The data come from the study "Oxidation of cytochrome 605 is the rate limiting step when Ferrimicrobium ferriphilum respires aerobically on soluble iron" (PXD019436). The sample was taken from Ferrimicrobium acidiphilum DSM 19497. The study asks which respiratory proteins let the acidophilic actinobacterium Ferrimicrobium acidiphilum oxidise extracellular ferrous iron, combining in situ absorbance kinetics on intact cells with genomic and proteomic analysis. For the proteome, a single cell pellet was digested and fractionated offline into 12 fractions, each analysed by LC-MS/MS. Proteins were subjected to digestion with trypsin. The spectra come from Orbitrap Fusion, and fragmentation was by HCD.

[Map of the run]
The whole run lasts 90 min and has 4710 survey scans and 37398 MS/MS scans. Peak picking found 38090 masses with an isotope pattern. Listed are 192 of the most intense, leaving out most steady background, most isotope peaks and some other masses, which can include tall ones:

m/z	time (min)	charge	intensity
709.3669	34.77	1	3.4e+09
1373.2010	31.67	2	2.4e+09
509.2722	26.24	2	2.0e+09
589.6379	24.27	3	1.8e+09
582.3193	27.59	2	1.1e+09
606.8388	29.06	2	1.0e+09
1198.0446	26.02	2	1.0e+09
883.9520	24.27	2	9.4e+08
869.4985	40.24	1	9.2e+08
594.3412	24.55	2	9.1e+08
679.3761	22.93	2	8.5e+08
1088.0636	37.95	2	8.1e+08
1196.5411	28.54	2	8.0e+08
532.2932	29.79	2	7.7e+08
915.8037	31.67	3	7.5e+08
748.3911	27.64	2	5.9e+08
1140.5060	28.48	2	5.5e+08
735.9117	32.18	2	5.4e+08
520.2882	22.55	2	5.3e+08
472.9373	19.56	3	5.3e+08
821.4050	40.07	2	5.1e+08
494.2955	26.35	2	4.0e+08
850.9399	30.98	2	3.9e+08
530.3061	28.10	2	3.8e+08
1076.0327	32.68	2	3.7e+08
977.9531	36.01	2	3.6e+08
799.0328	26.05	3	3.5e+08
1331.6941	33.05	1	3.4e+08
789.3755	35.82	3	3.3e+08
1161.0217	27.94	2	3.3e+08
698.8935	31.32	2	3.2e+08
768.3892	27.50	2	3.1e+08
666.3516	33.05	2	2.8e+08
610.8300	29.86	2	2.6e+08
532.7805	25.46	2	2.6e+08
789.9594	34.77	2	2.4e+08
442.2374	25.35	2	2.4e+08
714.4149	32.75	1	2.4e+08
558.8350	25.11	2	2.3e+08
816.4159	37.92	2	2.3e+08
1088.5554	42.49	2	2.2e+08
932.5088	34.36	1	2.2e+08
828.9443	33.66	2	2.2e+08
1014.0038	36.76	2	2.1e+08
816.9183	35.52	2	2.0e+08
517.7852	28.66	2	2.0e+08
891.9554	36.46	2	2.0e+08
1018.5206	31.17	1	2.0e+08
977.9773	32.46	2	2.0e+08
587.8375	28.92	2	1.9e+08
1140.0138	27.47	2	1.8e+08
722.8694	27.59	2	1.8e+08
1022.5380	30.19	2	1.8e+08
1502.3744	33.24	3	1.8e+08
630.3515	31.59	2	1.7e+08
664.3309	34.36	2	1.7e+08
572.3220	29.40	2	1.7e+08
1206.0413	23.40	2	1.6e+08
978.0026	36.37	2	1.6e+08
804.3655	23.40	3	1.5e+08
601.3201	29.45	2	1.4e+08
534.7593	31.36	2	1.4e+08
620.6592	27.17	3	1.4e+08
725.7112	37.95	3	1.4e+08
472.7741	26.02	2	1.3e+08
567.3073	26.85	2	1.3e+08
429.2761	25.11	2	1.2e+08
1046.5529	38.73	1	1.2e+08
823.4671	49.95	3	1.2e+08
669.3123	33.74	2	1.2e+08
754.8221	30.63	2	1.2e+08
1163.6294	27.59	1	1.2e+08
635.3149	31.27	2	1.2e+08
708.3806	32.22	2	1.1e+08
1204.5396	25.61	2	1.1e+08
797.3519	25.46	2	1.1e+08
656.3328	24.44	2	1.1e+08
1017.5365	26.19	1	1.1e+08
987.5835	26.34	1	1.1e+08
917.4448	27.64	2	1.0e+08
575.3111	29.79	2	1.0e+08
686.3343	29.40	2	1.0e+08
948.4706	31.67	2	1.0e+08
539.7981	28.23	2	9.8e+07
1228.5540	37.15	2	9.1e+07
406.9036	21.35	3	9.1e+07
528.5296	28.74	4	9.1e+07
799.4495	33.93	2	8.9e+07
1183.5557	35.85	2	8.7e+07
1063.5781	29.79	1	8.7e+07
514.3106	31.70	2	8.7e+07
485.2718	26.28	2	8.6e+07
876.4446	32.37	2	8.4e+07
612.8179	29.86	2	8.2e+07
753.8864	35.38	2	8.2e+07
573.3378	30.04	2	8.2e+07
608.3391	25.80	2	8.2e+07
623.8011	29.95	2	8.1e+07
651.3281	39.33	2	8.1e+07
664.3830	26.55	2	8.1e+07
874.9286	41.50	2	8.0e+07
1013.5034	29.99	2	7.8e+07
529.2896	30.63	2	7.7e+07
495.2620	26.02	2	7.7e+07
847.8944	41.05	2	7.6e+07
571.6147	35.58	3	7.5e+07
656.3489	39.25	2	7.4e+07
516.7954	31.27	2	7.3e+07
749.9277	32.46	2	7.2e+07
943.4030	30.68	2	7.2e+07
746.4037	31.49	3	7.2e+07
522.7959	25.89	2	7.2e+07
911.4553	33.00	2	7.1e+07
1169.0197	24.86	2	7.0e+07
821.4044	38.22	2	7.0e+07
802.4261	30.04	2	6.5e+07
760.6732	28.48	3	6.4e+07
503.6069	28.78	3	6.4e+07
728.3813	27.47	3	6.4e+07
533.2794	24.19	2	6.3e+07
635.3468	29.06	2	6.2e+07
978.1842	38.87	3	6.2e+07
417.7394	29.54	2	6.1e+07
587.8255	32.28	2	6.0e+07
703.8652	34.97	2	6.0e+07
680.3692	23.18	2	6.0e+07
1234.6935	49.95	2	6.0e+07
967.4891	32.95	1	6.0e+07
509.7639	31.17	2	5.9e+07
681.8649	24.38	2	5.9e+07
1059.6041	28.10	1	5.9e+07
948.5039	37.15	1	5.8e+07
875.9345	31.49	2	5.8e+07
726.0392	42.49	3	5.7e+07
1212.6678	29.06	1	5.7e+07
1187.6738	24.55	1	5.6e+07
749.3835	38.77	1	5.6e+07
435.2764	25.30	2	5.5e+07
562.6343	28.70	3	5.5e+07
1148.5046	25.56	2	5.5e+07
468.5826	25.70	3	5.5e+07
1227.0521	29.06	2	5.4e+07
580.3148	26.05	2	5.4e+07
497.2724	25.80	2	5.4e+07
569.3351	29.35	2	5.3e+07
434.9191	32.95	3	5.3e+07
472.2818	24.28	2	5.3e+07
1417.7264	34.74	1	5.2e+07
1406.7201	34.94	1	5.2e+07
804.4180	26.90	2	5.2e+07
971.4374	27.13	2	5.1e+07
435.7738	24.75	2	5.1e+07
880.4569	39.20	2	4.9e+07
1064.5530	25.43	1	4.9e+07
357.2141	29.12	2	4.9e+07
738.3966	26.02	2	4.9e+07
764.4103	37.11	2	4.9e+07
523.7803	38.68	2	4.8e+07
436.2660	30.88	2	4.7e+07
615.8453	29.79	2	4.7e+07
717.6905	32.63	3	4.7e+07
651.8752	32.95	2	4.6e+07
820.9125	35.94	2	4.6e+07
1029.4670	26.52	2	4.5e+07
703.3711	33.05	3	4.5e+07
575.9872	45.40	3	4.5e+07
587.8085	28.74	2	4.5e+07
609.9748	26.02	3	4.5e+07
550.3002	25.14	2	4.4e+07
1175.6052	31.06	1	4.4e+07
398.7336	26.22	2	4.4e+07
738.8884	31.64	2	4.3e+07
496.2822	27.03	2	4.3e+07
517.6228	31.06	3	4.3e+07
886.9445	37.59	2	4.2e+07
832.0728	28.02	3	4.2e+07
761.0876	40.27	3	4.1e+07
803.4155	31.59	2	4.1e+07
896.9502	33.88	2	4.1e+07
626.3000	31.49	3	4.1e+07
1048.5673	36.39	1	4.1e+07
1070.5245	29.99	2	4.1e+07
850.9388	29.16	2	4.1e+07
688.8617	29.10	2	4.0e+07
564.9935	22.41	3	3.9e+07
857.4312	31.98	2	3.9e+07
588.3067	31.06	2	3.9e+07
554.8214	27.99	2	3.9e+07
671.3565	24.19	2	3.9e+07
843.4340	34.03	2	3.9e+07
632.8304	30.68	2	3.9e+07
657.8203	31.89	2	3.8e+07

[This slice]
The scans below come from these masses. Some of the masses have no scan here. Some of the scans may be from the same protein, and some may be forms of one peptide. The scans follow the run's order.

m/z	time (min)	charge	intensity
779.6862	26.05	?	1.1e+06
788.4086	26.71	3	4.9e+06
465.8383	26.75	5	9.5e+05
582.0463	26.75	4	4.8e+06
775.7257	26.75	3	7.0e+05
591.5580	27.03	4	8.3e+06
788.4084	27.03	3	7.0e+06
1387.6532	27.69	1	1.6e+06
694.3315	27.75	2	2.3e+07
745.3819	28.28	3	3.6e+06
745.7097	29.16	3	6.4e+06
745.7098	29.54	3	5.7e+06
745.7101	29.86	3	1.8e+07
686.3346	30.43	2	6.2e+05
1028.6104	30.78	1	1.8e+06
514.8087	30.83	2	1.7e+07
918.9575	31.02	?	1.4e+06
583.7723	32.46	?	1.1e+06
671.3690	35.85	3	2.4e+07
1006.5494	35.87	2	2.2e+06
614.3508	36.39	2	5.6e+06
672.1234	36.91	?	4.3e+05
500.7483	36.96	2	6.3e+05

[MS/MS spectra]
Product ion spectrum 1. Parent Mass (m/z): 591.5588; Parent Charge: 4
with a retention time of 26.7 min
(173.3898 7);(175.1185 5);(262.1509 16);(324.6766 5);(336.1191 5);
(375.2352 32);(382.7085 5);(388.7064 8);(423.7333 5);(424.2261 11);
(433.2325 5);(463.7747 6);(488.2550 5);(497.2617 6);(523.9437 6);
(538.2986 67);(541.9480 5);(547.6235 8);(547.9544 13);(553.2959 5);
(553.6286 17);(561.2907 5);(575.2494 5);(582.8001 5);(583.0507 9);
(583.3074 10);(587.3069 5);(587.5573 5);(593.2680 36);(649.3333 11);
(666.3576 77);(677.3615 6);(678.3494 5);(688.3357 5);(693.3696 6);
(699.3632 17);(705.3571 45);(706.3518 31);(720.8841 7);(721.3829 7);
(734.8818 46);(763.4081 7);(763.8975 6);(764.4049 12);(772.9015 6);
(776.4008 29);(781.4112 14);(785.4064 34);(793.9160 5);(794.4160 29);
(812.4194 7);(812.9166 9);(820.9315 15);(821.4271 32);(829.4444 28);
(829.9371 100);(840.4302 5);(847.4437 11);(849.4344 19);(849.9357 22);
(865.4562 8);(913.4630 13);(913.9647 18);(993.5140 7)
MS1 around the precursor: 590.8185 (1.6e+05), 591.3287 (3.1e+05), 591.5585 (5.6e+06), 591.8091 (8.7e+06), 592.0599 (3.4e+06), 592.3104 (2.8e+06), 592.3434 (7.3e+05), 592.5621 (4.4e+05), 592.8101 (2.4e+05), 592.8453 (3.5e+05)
Sequence: KQN[+0.9840]GYIPGVRPGQ[+0.9840]ATQQYLSR (0.75); or KQ[+0.9840]NGYIPGVRPGQ[+0.9840]ATQQYLSR (0.15)
Explained peaks (top candidate): 175.12 is y1; 262.15 is y2; 375.24 is y3; 538.30 is y4; 666.36 is y5; 794.42 is y6; 781.41 is y14++; 829.94 is y15++; 553.63 is y15+++; 705.36 is b6; 699.36 is b13++; 734.88 is b14++; 785.41 is b15++; 523.94 is b15+++; 849.43 is b16++; 913.46 is b17++; 649.33 is y5-NH3; 324.68 is y5-H2O++; 776.40 is y6-H2O; 388.71 is y6-H2O++; 772.90 is y14-NH3++; 820.93 is y15-H2O++; 821.43 is y15-NH3++; 575.25 is b5-NH3; 688.34 is b6-NH3; 840.43 is b16-H2O++; 677.36 is a6; 587.31 is parent-NH3++++; 336.12 is int(N[+0.9840]GY); 587.56 is parent-NH3++++ M+1; 849.94 is b16++ M+1; 913.96 is b17++ M+1

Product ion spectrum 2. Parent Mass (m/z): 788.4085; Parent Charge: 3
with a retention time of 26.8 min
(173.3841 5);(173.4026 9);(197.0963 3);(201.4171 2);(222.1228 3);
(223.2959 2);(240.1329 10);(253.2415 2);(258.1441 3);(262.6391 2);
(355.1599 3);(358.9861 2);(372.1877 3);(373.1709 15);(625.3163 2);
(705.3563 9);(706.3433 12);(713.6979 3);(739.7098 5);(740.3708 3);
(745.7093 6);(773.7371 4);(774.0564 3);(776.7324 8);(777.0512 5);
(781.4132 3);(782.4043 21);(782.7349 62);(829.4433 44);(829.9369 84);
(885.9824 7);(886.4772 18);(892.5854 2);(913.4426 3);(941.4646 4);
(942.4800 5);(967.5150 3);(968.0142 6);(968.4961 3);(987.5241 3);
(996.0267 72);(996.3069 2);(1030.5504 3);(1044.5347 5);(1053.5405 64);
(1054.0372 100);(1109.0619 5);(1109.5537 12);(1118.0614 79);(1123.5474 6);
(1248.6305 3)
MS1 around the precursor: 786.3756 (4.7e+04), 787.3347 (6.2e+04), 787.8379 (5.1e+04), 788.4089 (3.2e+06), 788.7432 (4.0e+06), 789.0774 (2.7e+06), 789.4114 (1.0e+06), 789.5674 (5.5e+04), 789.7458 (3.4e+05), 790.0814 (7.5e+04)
Sequence: KQ[+0.9840]N[+0.9840]GYIPGVRPGQATQQYLSR (0.85)
Explained peaks: 1248.63 is y11; 829.44 is y15++; 885.98 is y16++; 967.52 is y17++; 996.03 is y18++; 1053.54 is y19++; 1118.06 is y20++; 745.71 is y20+++; 258.14 is b2; 373.17 is b3; 706.34 is b6; 1044.53 is y19-H2O++; 1109.06 is y20-H2O++; 1109.55 is y20-NH3++; 240.13 is b2-H2O; 355.16 is b3-H2O; 941.46 is b9-H2O; 782.40 is parent-H2O+++; 782.73 is parent-NH3+++; 968.01 is y17++ M+1; 1054.04 is y19++ M+1

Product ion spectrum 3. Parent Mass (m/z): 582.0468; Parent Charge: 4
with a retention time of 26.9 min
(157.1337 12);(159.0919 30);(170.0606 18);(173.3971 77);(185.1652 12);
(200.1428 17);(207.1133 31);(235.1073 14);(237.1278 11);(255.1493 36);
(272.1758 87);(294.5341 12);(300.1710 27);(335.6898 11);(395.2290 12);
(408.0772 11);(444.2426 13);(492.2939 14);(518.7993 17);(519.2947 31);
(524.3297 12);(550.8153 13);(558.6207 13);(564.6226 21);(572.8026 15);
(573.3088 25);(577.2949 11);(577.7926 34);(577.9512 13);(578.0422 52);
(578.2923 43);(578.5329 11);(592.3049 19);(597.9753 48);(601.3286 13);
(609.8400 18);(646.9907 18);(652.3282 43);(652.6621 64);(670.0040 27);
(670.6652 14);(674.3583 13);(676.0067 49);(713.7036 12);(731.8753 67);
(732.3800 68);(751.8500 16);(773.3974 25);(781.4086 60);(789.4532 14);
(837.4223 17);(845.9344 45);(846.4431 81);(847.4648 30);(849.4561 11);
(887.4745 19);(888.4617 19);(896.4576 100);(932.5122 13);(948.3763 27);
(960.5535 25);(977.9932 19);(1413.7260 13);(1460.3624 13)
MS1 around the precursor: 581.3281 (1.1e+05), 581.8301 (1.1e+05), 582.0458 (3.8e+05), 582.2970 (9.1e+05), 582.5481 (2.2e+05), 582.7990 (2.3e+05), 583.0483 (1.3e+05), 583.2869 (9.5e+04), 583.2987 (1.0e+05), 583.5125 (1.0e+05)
Sequence: WLAYTEVDESKVDQHHIVR (0.99)
Explained peaks: 524.33 is y4; 789.45 is y6; 395.23 is y6++; 609.84 is y10++; 674.36 is y11++; 731.88 is y12++; 781.41 is y13++; 845.93 is y14++; 896.46 is y15++; 597.98 is y15+++; 977.99 is y16++; 652.33 is y16+++; 676.01 is y17+++; 713.70 is y18+++; 300.17 is b2; 601.33 is y10-NH3++; 837.42 is y14-NH3++; 272.18 is a2; 577.79 is parent-NH3++++; 207.11 is int(AY-CO); 235.11 is int(AY); 159.09 is imm. W; 578.04 is parent-NH3++++ M+1; 578.29 is parent-NH3++++ M+2; 652.66 is y16+++ M+1; 732.38 is y12++ M+1; 846.44 is y14++ M+1

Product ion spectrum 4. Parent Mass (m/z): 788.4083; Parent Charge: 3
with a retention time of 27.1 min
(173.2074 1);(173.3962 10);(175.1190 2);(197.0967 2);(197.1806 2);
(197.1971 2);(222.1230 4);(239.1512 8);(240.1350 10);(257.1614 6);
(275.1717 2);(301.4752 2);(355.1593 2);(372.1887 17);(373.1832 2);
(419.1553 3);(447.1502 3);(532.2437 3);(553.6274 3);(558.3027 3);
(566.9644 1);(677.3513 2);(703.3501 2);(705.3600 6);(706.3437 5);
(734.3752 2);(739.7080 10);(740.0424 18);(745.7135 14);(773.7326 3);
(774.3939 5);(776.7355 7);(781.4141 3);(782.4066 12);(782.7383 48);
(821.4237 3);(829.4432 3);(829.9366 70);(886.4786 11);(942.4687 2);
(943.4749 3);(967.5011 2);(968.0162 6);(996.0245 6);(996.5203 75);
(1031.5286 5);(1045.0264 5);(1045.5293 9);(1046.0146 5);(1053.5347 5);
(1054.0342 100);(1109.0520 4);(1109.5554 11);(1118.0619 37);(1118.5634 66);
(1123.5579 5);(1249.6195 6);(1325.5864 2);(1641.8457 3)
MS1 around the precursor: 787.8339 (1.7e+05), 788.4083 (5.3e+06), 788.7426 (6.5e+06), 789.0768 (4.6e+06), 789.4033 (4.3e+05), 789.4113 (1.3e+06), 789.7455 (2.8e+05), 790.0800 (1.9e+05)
Sequence: KQN[+0.9840]GYIPGVRPGQATQ[+0.9840]QYLSR (0.50); or KQN[+0.9840]GYIPGVRPGQATQQ[+0.9840]YLSR (0.40); or KQN[+0.9840]GYIPGVRPGQ[+0.9840]ATQQYLSR (0.05)
Explained peaks (top candidate): 175.12 is y1; 1249.62 is y11; 781.41 is y14++; 829.94 is y15++; 886.48 is y16++; 968.02 is y17++; 996.52 is y18++; 1054.03 is y19++; 1118.06 is y20++; 745.71 is y20+++; 257.16 is b2; 372.19 is b3; 705.36 is b6; 1641.85 is y15-NH3; 821.42 is y15-NH3++; 1045.03 is y19-H2O++; 1045.53 is y19-NH3++; 1109.05 is y20-H2O++; 1109.56 is y20-NH3++; 239.15 is b2-H2O; 240.14 is b2-NH3; 355.16 is b3-NH3; 782.41 is parent-H2O+++; 782.74 is parent-NH3+++; 1118.56 is y20++ M+1

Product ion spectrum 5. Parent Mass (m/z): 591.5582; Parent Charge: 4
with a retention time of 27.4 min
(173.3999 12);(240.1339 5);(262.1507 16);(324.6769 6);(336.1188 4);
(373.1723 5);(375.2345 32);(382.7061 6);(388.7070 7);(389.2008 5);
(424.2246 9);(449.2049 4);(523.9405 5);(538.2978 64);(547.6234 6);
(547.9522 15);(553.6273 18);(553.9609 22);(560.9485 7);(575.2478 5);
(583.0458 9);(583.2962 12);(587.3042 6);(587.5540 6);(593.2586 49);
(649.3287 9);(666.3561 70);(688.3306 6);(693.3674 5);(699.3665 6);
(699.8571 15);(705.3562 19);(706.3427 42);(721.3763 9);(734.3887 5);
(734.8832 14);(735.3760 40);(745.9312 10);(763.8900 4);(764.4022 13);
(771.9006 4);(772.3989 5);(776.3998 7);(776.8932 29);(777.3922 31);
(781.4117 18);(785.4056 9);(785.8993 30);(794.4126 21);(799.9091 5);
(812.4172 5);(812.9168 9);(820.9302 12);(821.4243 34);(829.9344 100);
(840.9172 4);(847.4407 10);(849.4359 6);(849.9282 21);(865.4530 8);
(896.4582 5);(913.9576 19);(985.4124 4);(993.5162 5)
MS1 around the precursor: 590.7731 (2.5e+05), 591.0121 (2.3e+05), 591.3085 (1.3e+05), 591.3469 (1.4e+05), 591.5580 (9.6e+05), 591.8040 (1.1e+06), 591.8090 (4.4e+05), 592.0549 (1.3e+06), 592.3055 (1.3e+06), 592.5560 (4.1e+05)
Sequence: KQN[+0.9840]GYIPGVRPGQ[+0.9840]ATQQYLSR (0.70); or KQ[+0.9840]NGYIPGVRPGQ[+0.9840]ATQQYLSR (0.10); or KQ[+0.9840]N[+0.9840]GYIPGVRPGQATQQYLSR (0.10)
Explained peaks (top candidate): 262.15 is y2; 375.23 is y3; 538.30 is y4; 666.36 is y5; 794.41 is y6; 781.41 is y14++; 829.93 is y15++; 553.63 is y15+++; 705.36 is b6; 699.37 is b13++; 734.88 is b14++; 785.41 is b15++; 523.94 is b15+++; 849.44 is b16++; 649.33 is y5-NH3; 324.68 is y5-H2O++; 776.40 is y6-H2O; 777.39 is y6-NH3; 388.71 is y6-H2O++; 389.20 is y6-NH3++; 772.40 is y14-H2O++; 820.93 is y15-H2O++; 821.42 is y15-NH3++; 240.13 is b2-NH3; 575.25 is b5-NH3; 688.33 is b6-NH3; 776.89 is b15-NH3++; 840.92 is b16-NH3++; 587.30 is parent-NH3++++; 336.12 is int(N[+0.9840]GY); 449.20 is int(N[+0.9840]GYI); 553.96 is y15+++ M+1; 587.55 is parent-NH3++++ M+1

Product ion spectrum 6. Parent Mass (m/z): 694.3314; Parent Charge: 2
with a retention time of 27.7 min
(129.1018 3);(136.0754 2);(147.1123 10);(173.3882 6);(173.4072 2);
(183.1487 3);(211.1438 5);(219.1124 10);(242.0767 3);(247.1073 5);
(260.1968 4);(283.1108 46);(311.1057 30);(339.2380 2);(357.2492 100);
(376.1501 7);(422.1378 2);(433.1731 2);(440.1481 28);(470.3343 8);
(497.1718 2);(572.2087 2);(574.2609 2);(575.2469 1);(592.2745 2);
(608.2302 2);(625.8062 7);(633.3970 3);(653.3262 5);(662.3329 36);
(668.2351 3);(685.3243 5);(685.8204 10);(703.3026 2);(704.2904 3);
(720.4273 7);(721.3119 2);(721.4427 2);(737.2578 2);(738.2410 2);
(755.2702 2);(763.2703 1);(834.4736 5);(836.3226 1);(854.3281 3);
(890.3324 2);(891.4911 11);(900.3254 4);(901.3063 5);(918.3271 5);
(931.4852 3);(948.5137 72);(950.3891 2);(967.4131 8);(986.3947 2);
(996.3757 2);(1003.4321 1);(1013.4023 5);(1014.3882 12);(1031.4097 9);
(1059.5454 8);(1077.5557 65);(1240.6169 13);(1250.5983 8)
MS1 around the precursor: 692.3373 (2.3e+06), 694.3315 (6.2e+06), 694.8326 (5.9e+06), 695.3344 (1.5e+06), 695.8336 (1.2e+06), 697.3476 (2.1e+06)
Sequence: M[+15.9949]YEGGNSYIPLK (0.99)
Explained peaks: 147.11 is y1; 260.20 is y2; 357.25 is y3; 470.33 is y4; 633.40 is y5; 720.43 is y6; 834.47 is y7; 891.49 is y8; 948.51 is y9; 1077.56 is y10; 1240.62 is y11; 311.11 is b2; 440.15 is b3; 497.17 is b4; 668.24 is b6; 755.27 is b7; 918.33 is b8; 1031.41 is b9; 129.10 is y1-H2O; 339.24 is y3-H2O; 931.49 is y9-NH3; 1059.55 is y10-H2O; 247.11 is b2-CH4SO; 376.15 is b3-CH4SO; 422.14 is b3-H2O; 433.17 is b4-CH4SO; 737.26 is b7-H2O; 738.24 is b7-NH3; 854.33 is b8-CH4SO; 900.33 is b8-H2O; 901.31 is b8-NH3; 967.41 is b9-CH4SO; 1013.40 is b9-H2O; 1014.39 is b9-NH3; 283.11 is a2; 890.33 is a8; 662.33 is parent-CH4SO++; 685.32 is parent-H2O++; 685.82 is parent-NH3++; 183.15 is int(IP-CO); 211.14 is int(IP); 136.08 is imm. Y

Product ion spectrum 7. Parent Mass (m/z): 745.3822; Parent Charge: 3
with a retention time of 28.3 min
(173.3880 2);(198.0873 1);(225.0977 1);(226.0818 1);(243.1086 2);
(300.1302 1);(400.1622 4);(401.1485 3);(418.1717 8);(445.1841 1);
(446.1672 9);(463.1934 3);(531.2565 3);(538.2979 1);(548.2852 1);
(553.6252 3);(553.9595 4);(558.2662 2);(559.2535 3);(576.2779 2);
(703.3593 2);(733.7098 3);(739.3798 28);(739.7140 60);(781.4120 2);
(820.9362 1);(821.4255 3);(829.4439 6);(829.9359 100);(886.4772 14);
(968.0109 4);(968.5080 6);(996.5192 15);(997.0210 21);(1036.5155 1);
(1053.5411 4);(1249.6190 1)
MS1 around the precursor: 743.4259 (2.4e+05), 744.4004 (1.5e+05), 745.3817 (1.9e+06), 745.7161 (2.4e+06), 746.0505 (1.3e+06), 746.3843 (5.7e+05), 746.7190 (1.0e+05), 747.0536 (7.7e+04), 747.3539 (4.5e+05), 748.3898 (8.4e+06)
Sequence: QNGYIPGVRPGQATQQ[+0.9840]YLSR (0.30); or QNGYIPGVRPGQ[+0.9840]ATQQYLSR (0.30); or QNGYIPGVRPGQATQ[+0.9840]QYLSR (0.30)
Explained peaks (top candidate): 538.30 is y4; 1249.62 is y11; 703.36 is y12++; 781.41 is y14++; 829.94 is y15++; 886.48 is y16++; 968.01 is y17++; 996.52 is y18++; 1053.54 is y19++; 243.11 is b2; 300.13 is b3; 463.19 is b4; 576.28 is b5; 820.94 is y15-H2O++; 821.43 is y15-NH3++; 225.10 is b2-H2O; 226.08 is b2-NH3; 445.18 is b4-H2O; 446.17 is b4-NH3; 558.27 is b5-H2O; 559.25 is b5-NH3; 548.29 is a5; 739.38 is parent-H2O+++; 739.71 is parent-NH3+++; 968.51 is y17++ M+1; 997.02 is y18++ M+1

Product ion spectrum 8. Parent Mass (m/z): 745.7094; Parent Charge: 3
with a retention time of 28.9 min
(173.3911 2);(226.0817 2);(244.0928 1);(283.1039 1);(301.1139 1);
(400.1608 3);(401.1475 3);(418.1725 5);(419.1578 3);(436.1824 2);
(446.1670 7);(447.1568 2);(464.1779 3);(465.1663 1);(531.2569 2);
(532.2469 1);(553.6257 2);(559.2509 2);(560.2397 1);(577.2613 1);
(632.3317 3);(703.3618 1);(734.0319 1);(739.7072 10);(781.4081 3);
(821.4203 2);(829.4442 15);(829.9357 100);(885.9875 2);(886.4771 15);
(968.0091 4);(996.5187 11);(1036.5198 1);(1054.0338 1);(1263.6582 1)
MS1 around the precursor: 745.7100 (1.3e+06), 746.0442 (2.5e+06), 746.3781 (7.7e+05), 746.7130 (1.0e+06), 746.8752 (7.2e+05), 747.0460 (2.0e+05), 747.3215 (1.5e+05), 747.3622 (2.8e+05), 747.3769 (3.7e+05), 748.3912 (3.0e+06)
Sequence: QN[+0.9840]GYIPGVRPGQ[+0.9840]ATQQYLSR (0.30); or QN[+0.9840]GYIPGVRPGQATQQ[+0.9840]YLSR (0.30); or QN[+0.9840]GYIPGVRPGQATQ[+0.9840]QYLSR (0.30)
Explained peaks (top candidate): 703.36 is y12++; 781.41 is y14++; 829.94 is y15++; 886.48 is y16++; 968.01 is y17++; 996.52 is y18++; 1054.03 is y19++; 244.09 is b2; 301.11 is b3; 464.18 is b4; 577.26 is b5; 821.42 is y15-NH3++; 226.08 is b2-H2O; 283.10 is b3-H2O; 446.17 is b4-H2O; 559.25 is b5-H2O; 560.24 is b5-NH3; 436.18 is a4; 739.71 is parent-H2O+++

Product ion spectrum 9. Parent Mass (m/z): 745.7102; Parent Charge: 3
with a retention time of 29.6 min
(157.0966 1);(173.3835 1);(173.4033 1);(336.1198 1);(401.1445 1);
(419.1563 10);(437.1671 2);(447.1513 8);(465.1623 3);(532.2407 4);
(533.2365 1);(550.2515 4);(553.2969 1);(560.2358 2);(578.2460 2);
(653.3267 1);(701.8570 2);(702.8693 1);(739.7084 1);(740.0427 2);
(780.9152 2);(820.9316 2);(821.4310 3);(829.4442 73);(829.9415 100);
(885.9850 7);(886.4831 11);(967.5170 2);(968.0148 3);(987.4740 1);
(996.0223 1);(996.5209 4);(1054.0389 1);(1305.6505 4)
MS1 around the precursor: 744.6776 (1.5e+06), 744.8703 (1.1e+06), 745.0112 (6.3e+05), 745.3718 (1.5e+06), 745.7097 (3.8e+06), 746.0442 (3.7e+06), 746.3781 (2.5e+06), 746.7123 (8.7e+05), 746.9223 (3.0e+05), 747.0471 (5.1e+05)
Against scan 2, this peptide measures about 128.09 Da lighter. The peaks in common include that scan's y15++, y16++, y17++ and y18++. Moved by the same mass: scan 2's b6 to 578.25 (b5 here).
Sequence: Q[+0.9840]N[+0.9840]GYIPGVRPGQATQQYLSR (0.75)
Explained peaks: 702.87 is y12++; 780.92 is y14++; 829.44 is y15++; 885.99 is y16++; 967.52 is y17++; 996.02 is y18++; 465.16 is b4; 578.25 is b5; 820.93 is y15-NH3++; 447.15 is b4-H2O; 560.24 is b5-H2O; 437.17 is a4; 550.25 is a5; 739.71 is parent-H2O+++; 157.10 is int(GV); 336.12 is int(N[+0.9840]GY); 740.04 is parent-H2O+++ M+1; 821.43 is y15-NH3++ M+1; 829.94 is y15++ M+1; 886.48 is y16++ M+1; 968.01 is y17++ M+1

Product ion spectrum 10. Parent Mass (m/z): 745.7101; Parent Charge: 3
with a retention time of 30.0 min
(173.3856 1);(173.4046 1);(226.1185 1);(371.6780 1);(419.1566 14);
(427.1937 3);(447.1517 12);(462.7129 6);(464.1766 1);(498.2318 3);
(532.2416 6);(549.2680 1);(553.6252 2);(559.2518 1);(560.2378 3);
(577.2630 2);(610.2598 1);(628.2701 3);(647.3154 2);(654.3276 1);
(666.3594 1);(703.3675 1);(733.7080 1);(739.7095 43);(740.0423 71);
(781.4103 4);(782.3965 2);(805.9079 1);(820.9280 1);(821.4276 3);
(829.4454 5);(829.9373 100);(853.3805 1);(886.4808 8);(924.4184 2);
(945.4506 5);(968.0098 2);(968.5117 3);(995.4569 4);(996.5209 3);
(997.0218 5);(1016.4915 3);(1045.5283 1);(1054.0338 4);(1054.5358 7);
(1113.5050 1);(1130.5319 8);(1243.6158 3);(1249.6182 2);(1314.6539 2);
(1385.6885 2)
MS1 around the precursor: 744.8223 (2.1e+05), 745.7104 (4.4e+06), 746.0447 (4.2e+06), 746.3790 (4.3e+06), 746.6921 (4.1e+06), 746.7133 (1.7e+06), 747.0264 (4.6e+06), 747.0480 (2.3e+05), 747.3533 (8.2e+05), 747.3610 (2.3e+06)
Sequence: QN[+0.9840]GYIPGVRPGQ[+0.9840]ATQQYLSR (0.45); or QN[+0.9840]GYIPGVRPGQATQ[+0.9840]QYLSR (0.40)
Explained peaks (top candidate): 666.36 is y5; 1249.62 is y11; 703.37 is y12++; 781.41 is y14++; 829.94 is y15++; 886.48 is y16++; 968.01 is y17++; 996.52 is y18++; 1054.03 is y19++; 464.18 is b4; 577.26 is b5; 820.93 is y15-H2O++; 821.43 is y15-NH3++; 1045.53 is y19-NH3++; 447.15 is b4-NH3; 559.25 is b5-H2O; 560.24 is b5-NH3; 549.27 is a5; 739.71 is parent-H2O+++; 740.04 is parent-NH3+++; 968.51 is y17++ M+1; 997.02 is y18++ M+1; 1054.54 is y19++ M+1

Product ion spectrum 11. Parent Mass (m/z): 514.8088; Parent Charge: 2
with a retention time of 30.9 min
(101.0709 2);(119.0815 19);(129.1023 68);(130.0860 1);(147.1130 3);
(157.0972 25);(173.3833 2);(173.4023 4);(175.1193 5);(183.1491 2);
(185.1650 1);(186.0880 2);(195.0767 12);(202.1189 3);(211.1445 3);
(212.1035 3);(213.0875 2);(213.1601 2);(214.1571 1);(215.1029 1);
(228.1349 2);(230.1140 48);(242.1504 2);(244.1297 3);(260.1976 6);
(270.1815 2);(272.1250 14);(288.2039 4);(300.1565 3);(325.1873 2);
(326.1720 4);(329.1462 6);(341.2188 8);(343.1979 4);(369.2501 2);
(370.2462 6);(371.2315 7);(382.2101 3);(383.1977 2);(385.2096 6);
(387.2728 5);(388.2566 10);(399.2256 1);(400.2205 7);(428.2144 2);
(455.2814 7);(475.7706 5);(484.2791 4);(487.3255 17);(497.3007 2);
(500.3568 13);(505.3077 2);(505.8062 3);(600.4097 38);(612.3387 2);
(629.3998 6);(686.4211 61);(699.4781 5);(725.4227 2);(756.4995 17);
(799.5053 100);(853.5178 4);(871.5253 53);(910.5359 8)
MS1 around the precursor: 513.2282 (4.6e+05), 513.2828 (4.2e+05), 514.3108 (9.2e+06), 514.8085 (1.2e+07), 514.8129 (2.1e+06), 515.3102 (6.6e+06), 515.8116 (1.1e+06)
Sequence: TQLGELVIR (0.99)
Explained peaks: 175.12 is y1; 288.20 is y2; 387.27 is y3; 500.36 is y4; 629.40 is y5; 686.42 is y6; 799.51 is y7; 230.11 is b2; 343.20 is b3; 400.22 is b4; 370.25 is y3-NH3; 910.54 is y8-NH3; 455.28 is y8-H2O++; 212.10 is b2-H2O; 213.09 is b2-NH3; 325.19 is b3-H2O; 326.17 is b3-NH3; 382.21 is b4-H2O; 383.20 is b4-NH3; 202.12 is a2; 505.81 is parent-H2O++; 185.17 is int(LV-CO); 213.16 is int(LV); 214.16 is int(QL-CO); 242.15 is int(QL); 300.16 is int(LGE); 399.23 is int(GELV); 428.21 is int(QLGE); 101.07 is imm. Q

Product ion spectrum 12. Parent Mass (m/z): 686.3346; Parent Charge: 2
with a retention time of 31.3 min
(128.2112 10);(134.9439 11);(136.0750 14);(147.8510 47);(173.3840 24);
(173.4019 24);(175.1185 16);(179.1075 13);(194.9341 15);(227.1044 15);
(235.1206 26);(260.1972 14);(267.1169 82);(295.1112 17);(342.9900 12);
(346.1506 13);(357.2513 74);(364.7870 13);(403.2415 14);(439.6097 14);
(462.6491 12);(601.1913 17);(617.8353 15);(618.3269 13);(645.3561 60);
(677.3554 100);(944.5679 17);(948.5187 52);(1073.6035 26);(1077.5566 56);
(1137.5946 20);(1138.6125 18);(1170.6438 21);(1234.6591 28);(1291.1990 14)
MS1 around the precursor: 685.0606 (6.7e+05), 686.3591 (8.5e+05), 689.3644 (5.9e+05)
Against scan 6, the neutral mass is about 15.99 Da lighter. Recurring here: scan 6's y2, y3, y9 and y10. Shifted by that mass: that scan's b2 to 295.11.
Sequence: MYEGGNSYIPLK (0.90)
Explained peaks: 260.20 is y2; 357.25 is y3; 948.52 is y9; 1077.56 is y10; 295.11 is b2; 267.12 is a2; 136.08 is imm. Y

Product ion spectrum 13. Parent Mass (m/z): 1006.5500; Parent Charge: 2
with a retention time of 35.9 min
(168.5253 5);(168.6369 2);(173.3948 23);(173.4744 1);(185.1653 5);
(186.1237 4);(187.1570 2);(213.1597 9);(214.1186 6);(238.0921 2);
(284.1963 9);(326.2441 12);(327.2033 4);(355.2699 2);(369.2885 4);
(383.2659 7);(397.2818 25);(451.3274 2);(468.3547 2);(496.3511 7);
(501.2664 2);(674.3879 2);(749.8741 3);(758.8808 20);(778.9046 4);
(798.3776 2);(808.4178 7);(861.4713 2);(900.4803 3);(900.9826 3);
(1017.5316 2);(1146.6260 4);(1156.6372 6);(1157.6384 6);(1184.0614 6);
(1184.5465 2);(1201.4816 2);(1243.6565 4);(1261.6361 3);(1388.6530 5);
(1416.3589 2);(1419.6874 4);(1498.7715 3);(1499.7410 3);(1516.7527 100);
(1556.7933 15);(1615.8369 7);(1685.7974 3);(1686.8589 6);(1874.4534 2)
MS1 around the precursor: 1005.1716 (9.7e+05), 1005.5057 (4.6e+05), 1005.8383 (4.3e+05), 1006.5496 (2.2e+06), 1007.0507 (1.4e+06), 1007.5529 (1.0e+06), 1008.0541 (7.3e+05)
Sequence: LVLAVPSADETLEEELRK (0.90)
Explained peaks: 674.39 is y5; 1261.64 is y10; 1419.69 is y12; 1516.75 is y13; 758.88 is y13++; 1615.84 is y14; 808.42 is y14++; 1686.86 is y15; 900.48 is y16++; 213.16 is b2; 326.24 is b3; 397.28 is b4; 496.35 is b5; 1499.74 is y13-NH3; 749.87 is y13-H2O++; 185.17 is a2; 369.29 is a4; 468.35 is a5; 284.20 is int(VLA); 383.27 is int(VLAV); 900.98 is y16++ M+1

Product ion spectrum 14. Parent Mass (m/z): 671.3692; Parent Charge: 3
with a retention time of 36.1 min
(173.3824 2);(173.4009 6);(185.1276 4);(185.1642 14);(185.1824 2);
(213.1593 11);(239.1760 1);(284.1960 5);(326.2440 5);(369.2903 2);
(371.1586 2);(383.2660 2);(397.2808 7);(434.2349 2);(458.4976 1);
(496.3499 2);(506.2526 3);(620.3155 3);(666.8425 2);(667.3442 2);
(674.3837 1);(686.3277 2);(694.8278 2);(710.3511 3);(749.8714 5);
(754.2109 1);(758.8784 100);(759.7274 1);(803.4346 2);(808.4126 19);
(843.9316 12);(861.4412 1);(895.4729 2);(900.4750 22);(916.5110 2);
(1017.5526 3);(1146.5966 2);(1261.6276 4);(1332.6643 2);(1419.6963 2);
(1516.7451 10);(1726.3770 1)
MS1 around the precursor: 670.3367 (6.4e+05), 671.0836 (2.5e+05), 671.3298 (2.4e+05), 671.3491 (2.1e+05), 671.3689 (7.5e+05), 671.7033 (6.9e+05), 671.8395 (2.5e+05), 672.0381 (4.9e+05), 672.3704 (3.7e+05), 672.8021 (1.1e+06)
The same neutral mass as scan 13, in a different charge state and at about the same time. Recurring here: that scan's b5, y5, y10, y12, y13, y13++, y14++ and y16++.
Sequence: LVLAVPSADETLEEELRK (0.99)
Explained peaks: 674.38 is y5; 916.51 is y7; 1017.55 is y8; 1146.60 is y9; 1261.63 is y10; 1332.66 is y11; 666.84 is y11++; 1419.70 is y12; 710.35 is y12++; 1516.75 is y13; 758.88 is y13++; 808.41 is y14++; 843.93 is y15++; 900.48 is y16++; 213.16 is b2; 326.24 is b3; 397.28 is b4; 496.35 is b5; 749.87 is y13-H2O++; 185.16 is a2; 185.13 is int(LA); 284.20 is int(VLA); 371.16 is int(PSAD); 383.27 is int(VLAV); 667.34 is y11++ M+1

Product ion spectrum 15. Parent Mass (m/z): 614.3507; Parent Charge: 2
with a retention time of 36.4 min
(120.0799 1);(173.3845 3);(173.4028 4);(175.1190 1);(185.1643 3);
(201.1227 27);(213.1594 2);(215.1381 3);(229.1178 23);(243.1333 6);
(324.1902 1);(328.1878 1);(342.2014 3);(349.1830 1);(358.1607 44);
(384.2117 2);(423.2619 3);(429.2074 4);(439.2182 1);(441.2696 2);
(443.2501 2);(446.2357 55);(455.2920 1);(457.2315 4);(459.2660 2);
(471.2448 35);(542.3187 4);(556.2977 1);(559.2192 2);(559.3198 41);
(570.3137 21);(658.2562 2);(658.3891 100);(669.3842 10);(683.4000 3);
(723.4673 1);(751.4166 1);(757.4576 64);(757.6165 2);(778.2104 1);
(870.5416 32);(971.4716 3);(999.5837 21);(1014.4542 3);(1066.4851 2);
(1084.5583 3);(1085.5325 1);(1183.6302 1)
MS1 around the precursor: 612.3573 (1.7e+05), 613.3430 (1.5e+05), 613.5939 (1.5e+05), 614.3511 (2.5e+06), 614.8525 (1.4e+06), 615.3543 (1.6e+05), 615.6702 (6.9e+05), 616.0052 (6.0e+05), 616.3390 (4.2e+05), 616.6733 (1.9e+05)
Sequence: DIELVVLPSSR (0.99)
Explained peaks: 175.12 is y1; 349.18 is y3; 446.24 is y4; 559.32 is y5; 658.39 is y6; 757.46 is y7; 870.54 is y8; 999.58 is y9; 229.12 is b2; 358.16 is b3; 471.24 is b4; 570.31 is b5; 669.38 is b6; 429.21 is y4-NH3; 201.12 is a2; 443.25 is a4; 542.32 is a5; 185.16 is int(LV-CO); 213.16 is int(LV); 215.14 is int(IE-CO); 243.13 is int(IE); 324.19 is int(ELV-H2O); 342.20 is int(ELV); 441.27 is int(ELVV)

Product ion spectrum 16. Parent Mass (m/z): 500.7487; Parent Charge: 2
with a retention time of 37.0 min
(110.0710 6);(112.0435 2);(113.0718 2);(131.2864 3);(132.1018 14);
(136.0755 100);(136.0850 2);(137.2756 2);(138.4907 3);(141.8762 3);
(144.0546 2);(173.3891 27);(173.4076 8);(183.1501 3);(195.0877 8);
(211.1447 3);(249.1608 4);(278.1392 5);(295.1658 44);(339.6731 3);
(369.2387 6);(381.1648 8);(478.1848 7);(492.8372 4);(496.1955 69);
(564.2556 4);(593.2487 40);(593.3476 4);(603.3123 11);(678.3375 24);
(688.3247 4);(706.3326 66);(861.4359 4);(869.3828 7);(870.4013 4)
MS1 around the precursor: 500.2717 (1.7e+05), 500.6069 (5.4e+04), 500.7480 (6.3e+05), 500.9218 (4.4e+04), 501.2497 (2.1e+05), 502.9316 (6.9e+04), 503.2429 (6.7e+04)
Sequence: HGWDPIYL (0.99)
Explained peaks: 132.10 is y1; 295.17 is y2; 195.09 is b2; 381.16 is b3; 496.20 is b4; 593.25 is b5; 706.33 is b6; 478.18 is b4-H2O; 688.32 is b6-H2O; 678.34 is a6; 183.15 is int(PI-CO); 211.14 is int(PI); 110.07 is imm. H; 136.08 is imm. Y

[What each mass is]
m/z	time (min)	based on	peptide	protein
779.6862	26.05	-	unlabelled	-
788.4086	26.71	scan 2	KQ[+0.9840]N[+0.9840]GYIPGVRPGQATQQYLSR	secY
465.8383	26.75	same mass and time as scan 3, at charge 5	WLAYTEVDESKVDQHHIVR	ptpA2
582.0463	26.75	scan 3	WLAYTEVDESKVDQHHIVR	ptpA2
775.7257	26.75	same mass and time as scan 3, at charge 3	WLAYTEVDESKVDQHHIVR	ptpA2
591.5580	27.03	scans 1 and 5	KQN[+0.9840]GYIPGVRPGQ[+0.9840]ATQQYLSR (site uncertain)	secY
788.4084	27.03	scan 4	KQN[+0.9840]GYIPGVRPGQATQ[+0.9840]QYLSR (site uncertain)	secY
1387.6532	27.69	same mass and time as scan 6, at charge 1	M[+15.9949]YEGGNSYIPLK	secY
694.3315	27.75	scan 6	M[+15.9949]YEGGNSYIPLK	secY
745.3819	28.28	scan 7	QNGYIPGVRPGQATQQ[+0.9840]YLSR (site uncertain)	secY
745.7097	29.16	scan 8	QN[+0.9840]GYIPGVRPGQ[+0.9840]ATQQYLSR (site uncertain)	secY
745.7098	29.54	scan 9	Q[+0.9840]N[+0.9840]GYIPGVRPGQATQQYLSR (uncertain)	secY, if the peptide is right
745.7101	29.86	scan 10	QN[+0.9840]GYIPGVRPGQ[+0.9840]ATQQYLSR (site uncertain)	secY
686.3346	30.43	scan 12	MYEGGNSYIPLK	secY
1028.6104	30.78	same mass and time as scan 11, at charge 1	TQLGELVIR	ptpA2
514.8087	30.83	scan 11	TQLGELVIR	ptpA2
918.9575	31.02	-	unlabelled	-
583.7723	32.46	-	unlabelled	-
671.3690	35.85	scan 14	LVLAVPSADETLEEELRK	ptpA2
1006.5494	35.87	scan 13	LVLAVPSADETLEEELRK	ptpA2
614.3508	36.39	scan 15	DIELVVLPSSR	ptpA2
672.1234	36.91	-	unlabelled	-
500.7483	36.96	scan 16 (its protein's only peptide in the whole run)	HGWDPIYL	otsA (rests on one peptide)

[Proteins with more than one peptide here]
- Scans 1, 2, 4, 5, 6, 7, 8, 10 and 12: 3 peptides of Protein translocase subunit SecY (secY, A0A0D8FYR4). These scans cover residues 255-266 and 344-364 of its 431 residues. Scan 9 may belong here too.
- Scans 3, 11, 13, 14 and 15: 4 peptides of Prolyl tripeptidyl peptidase (ptpA2, A0A0D8FVB9). These scans cover residues 60-77, 191-209, 339-347 and 655-665 of its 697 residues.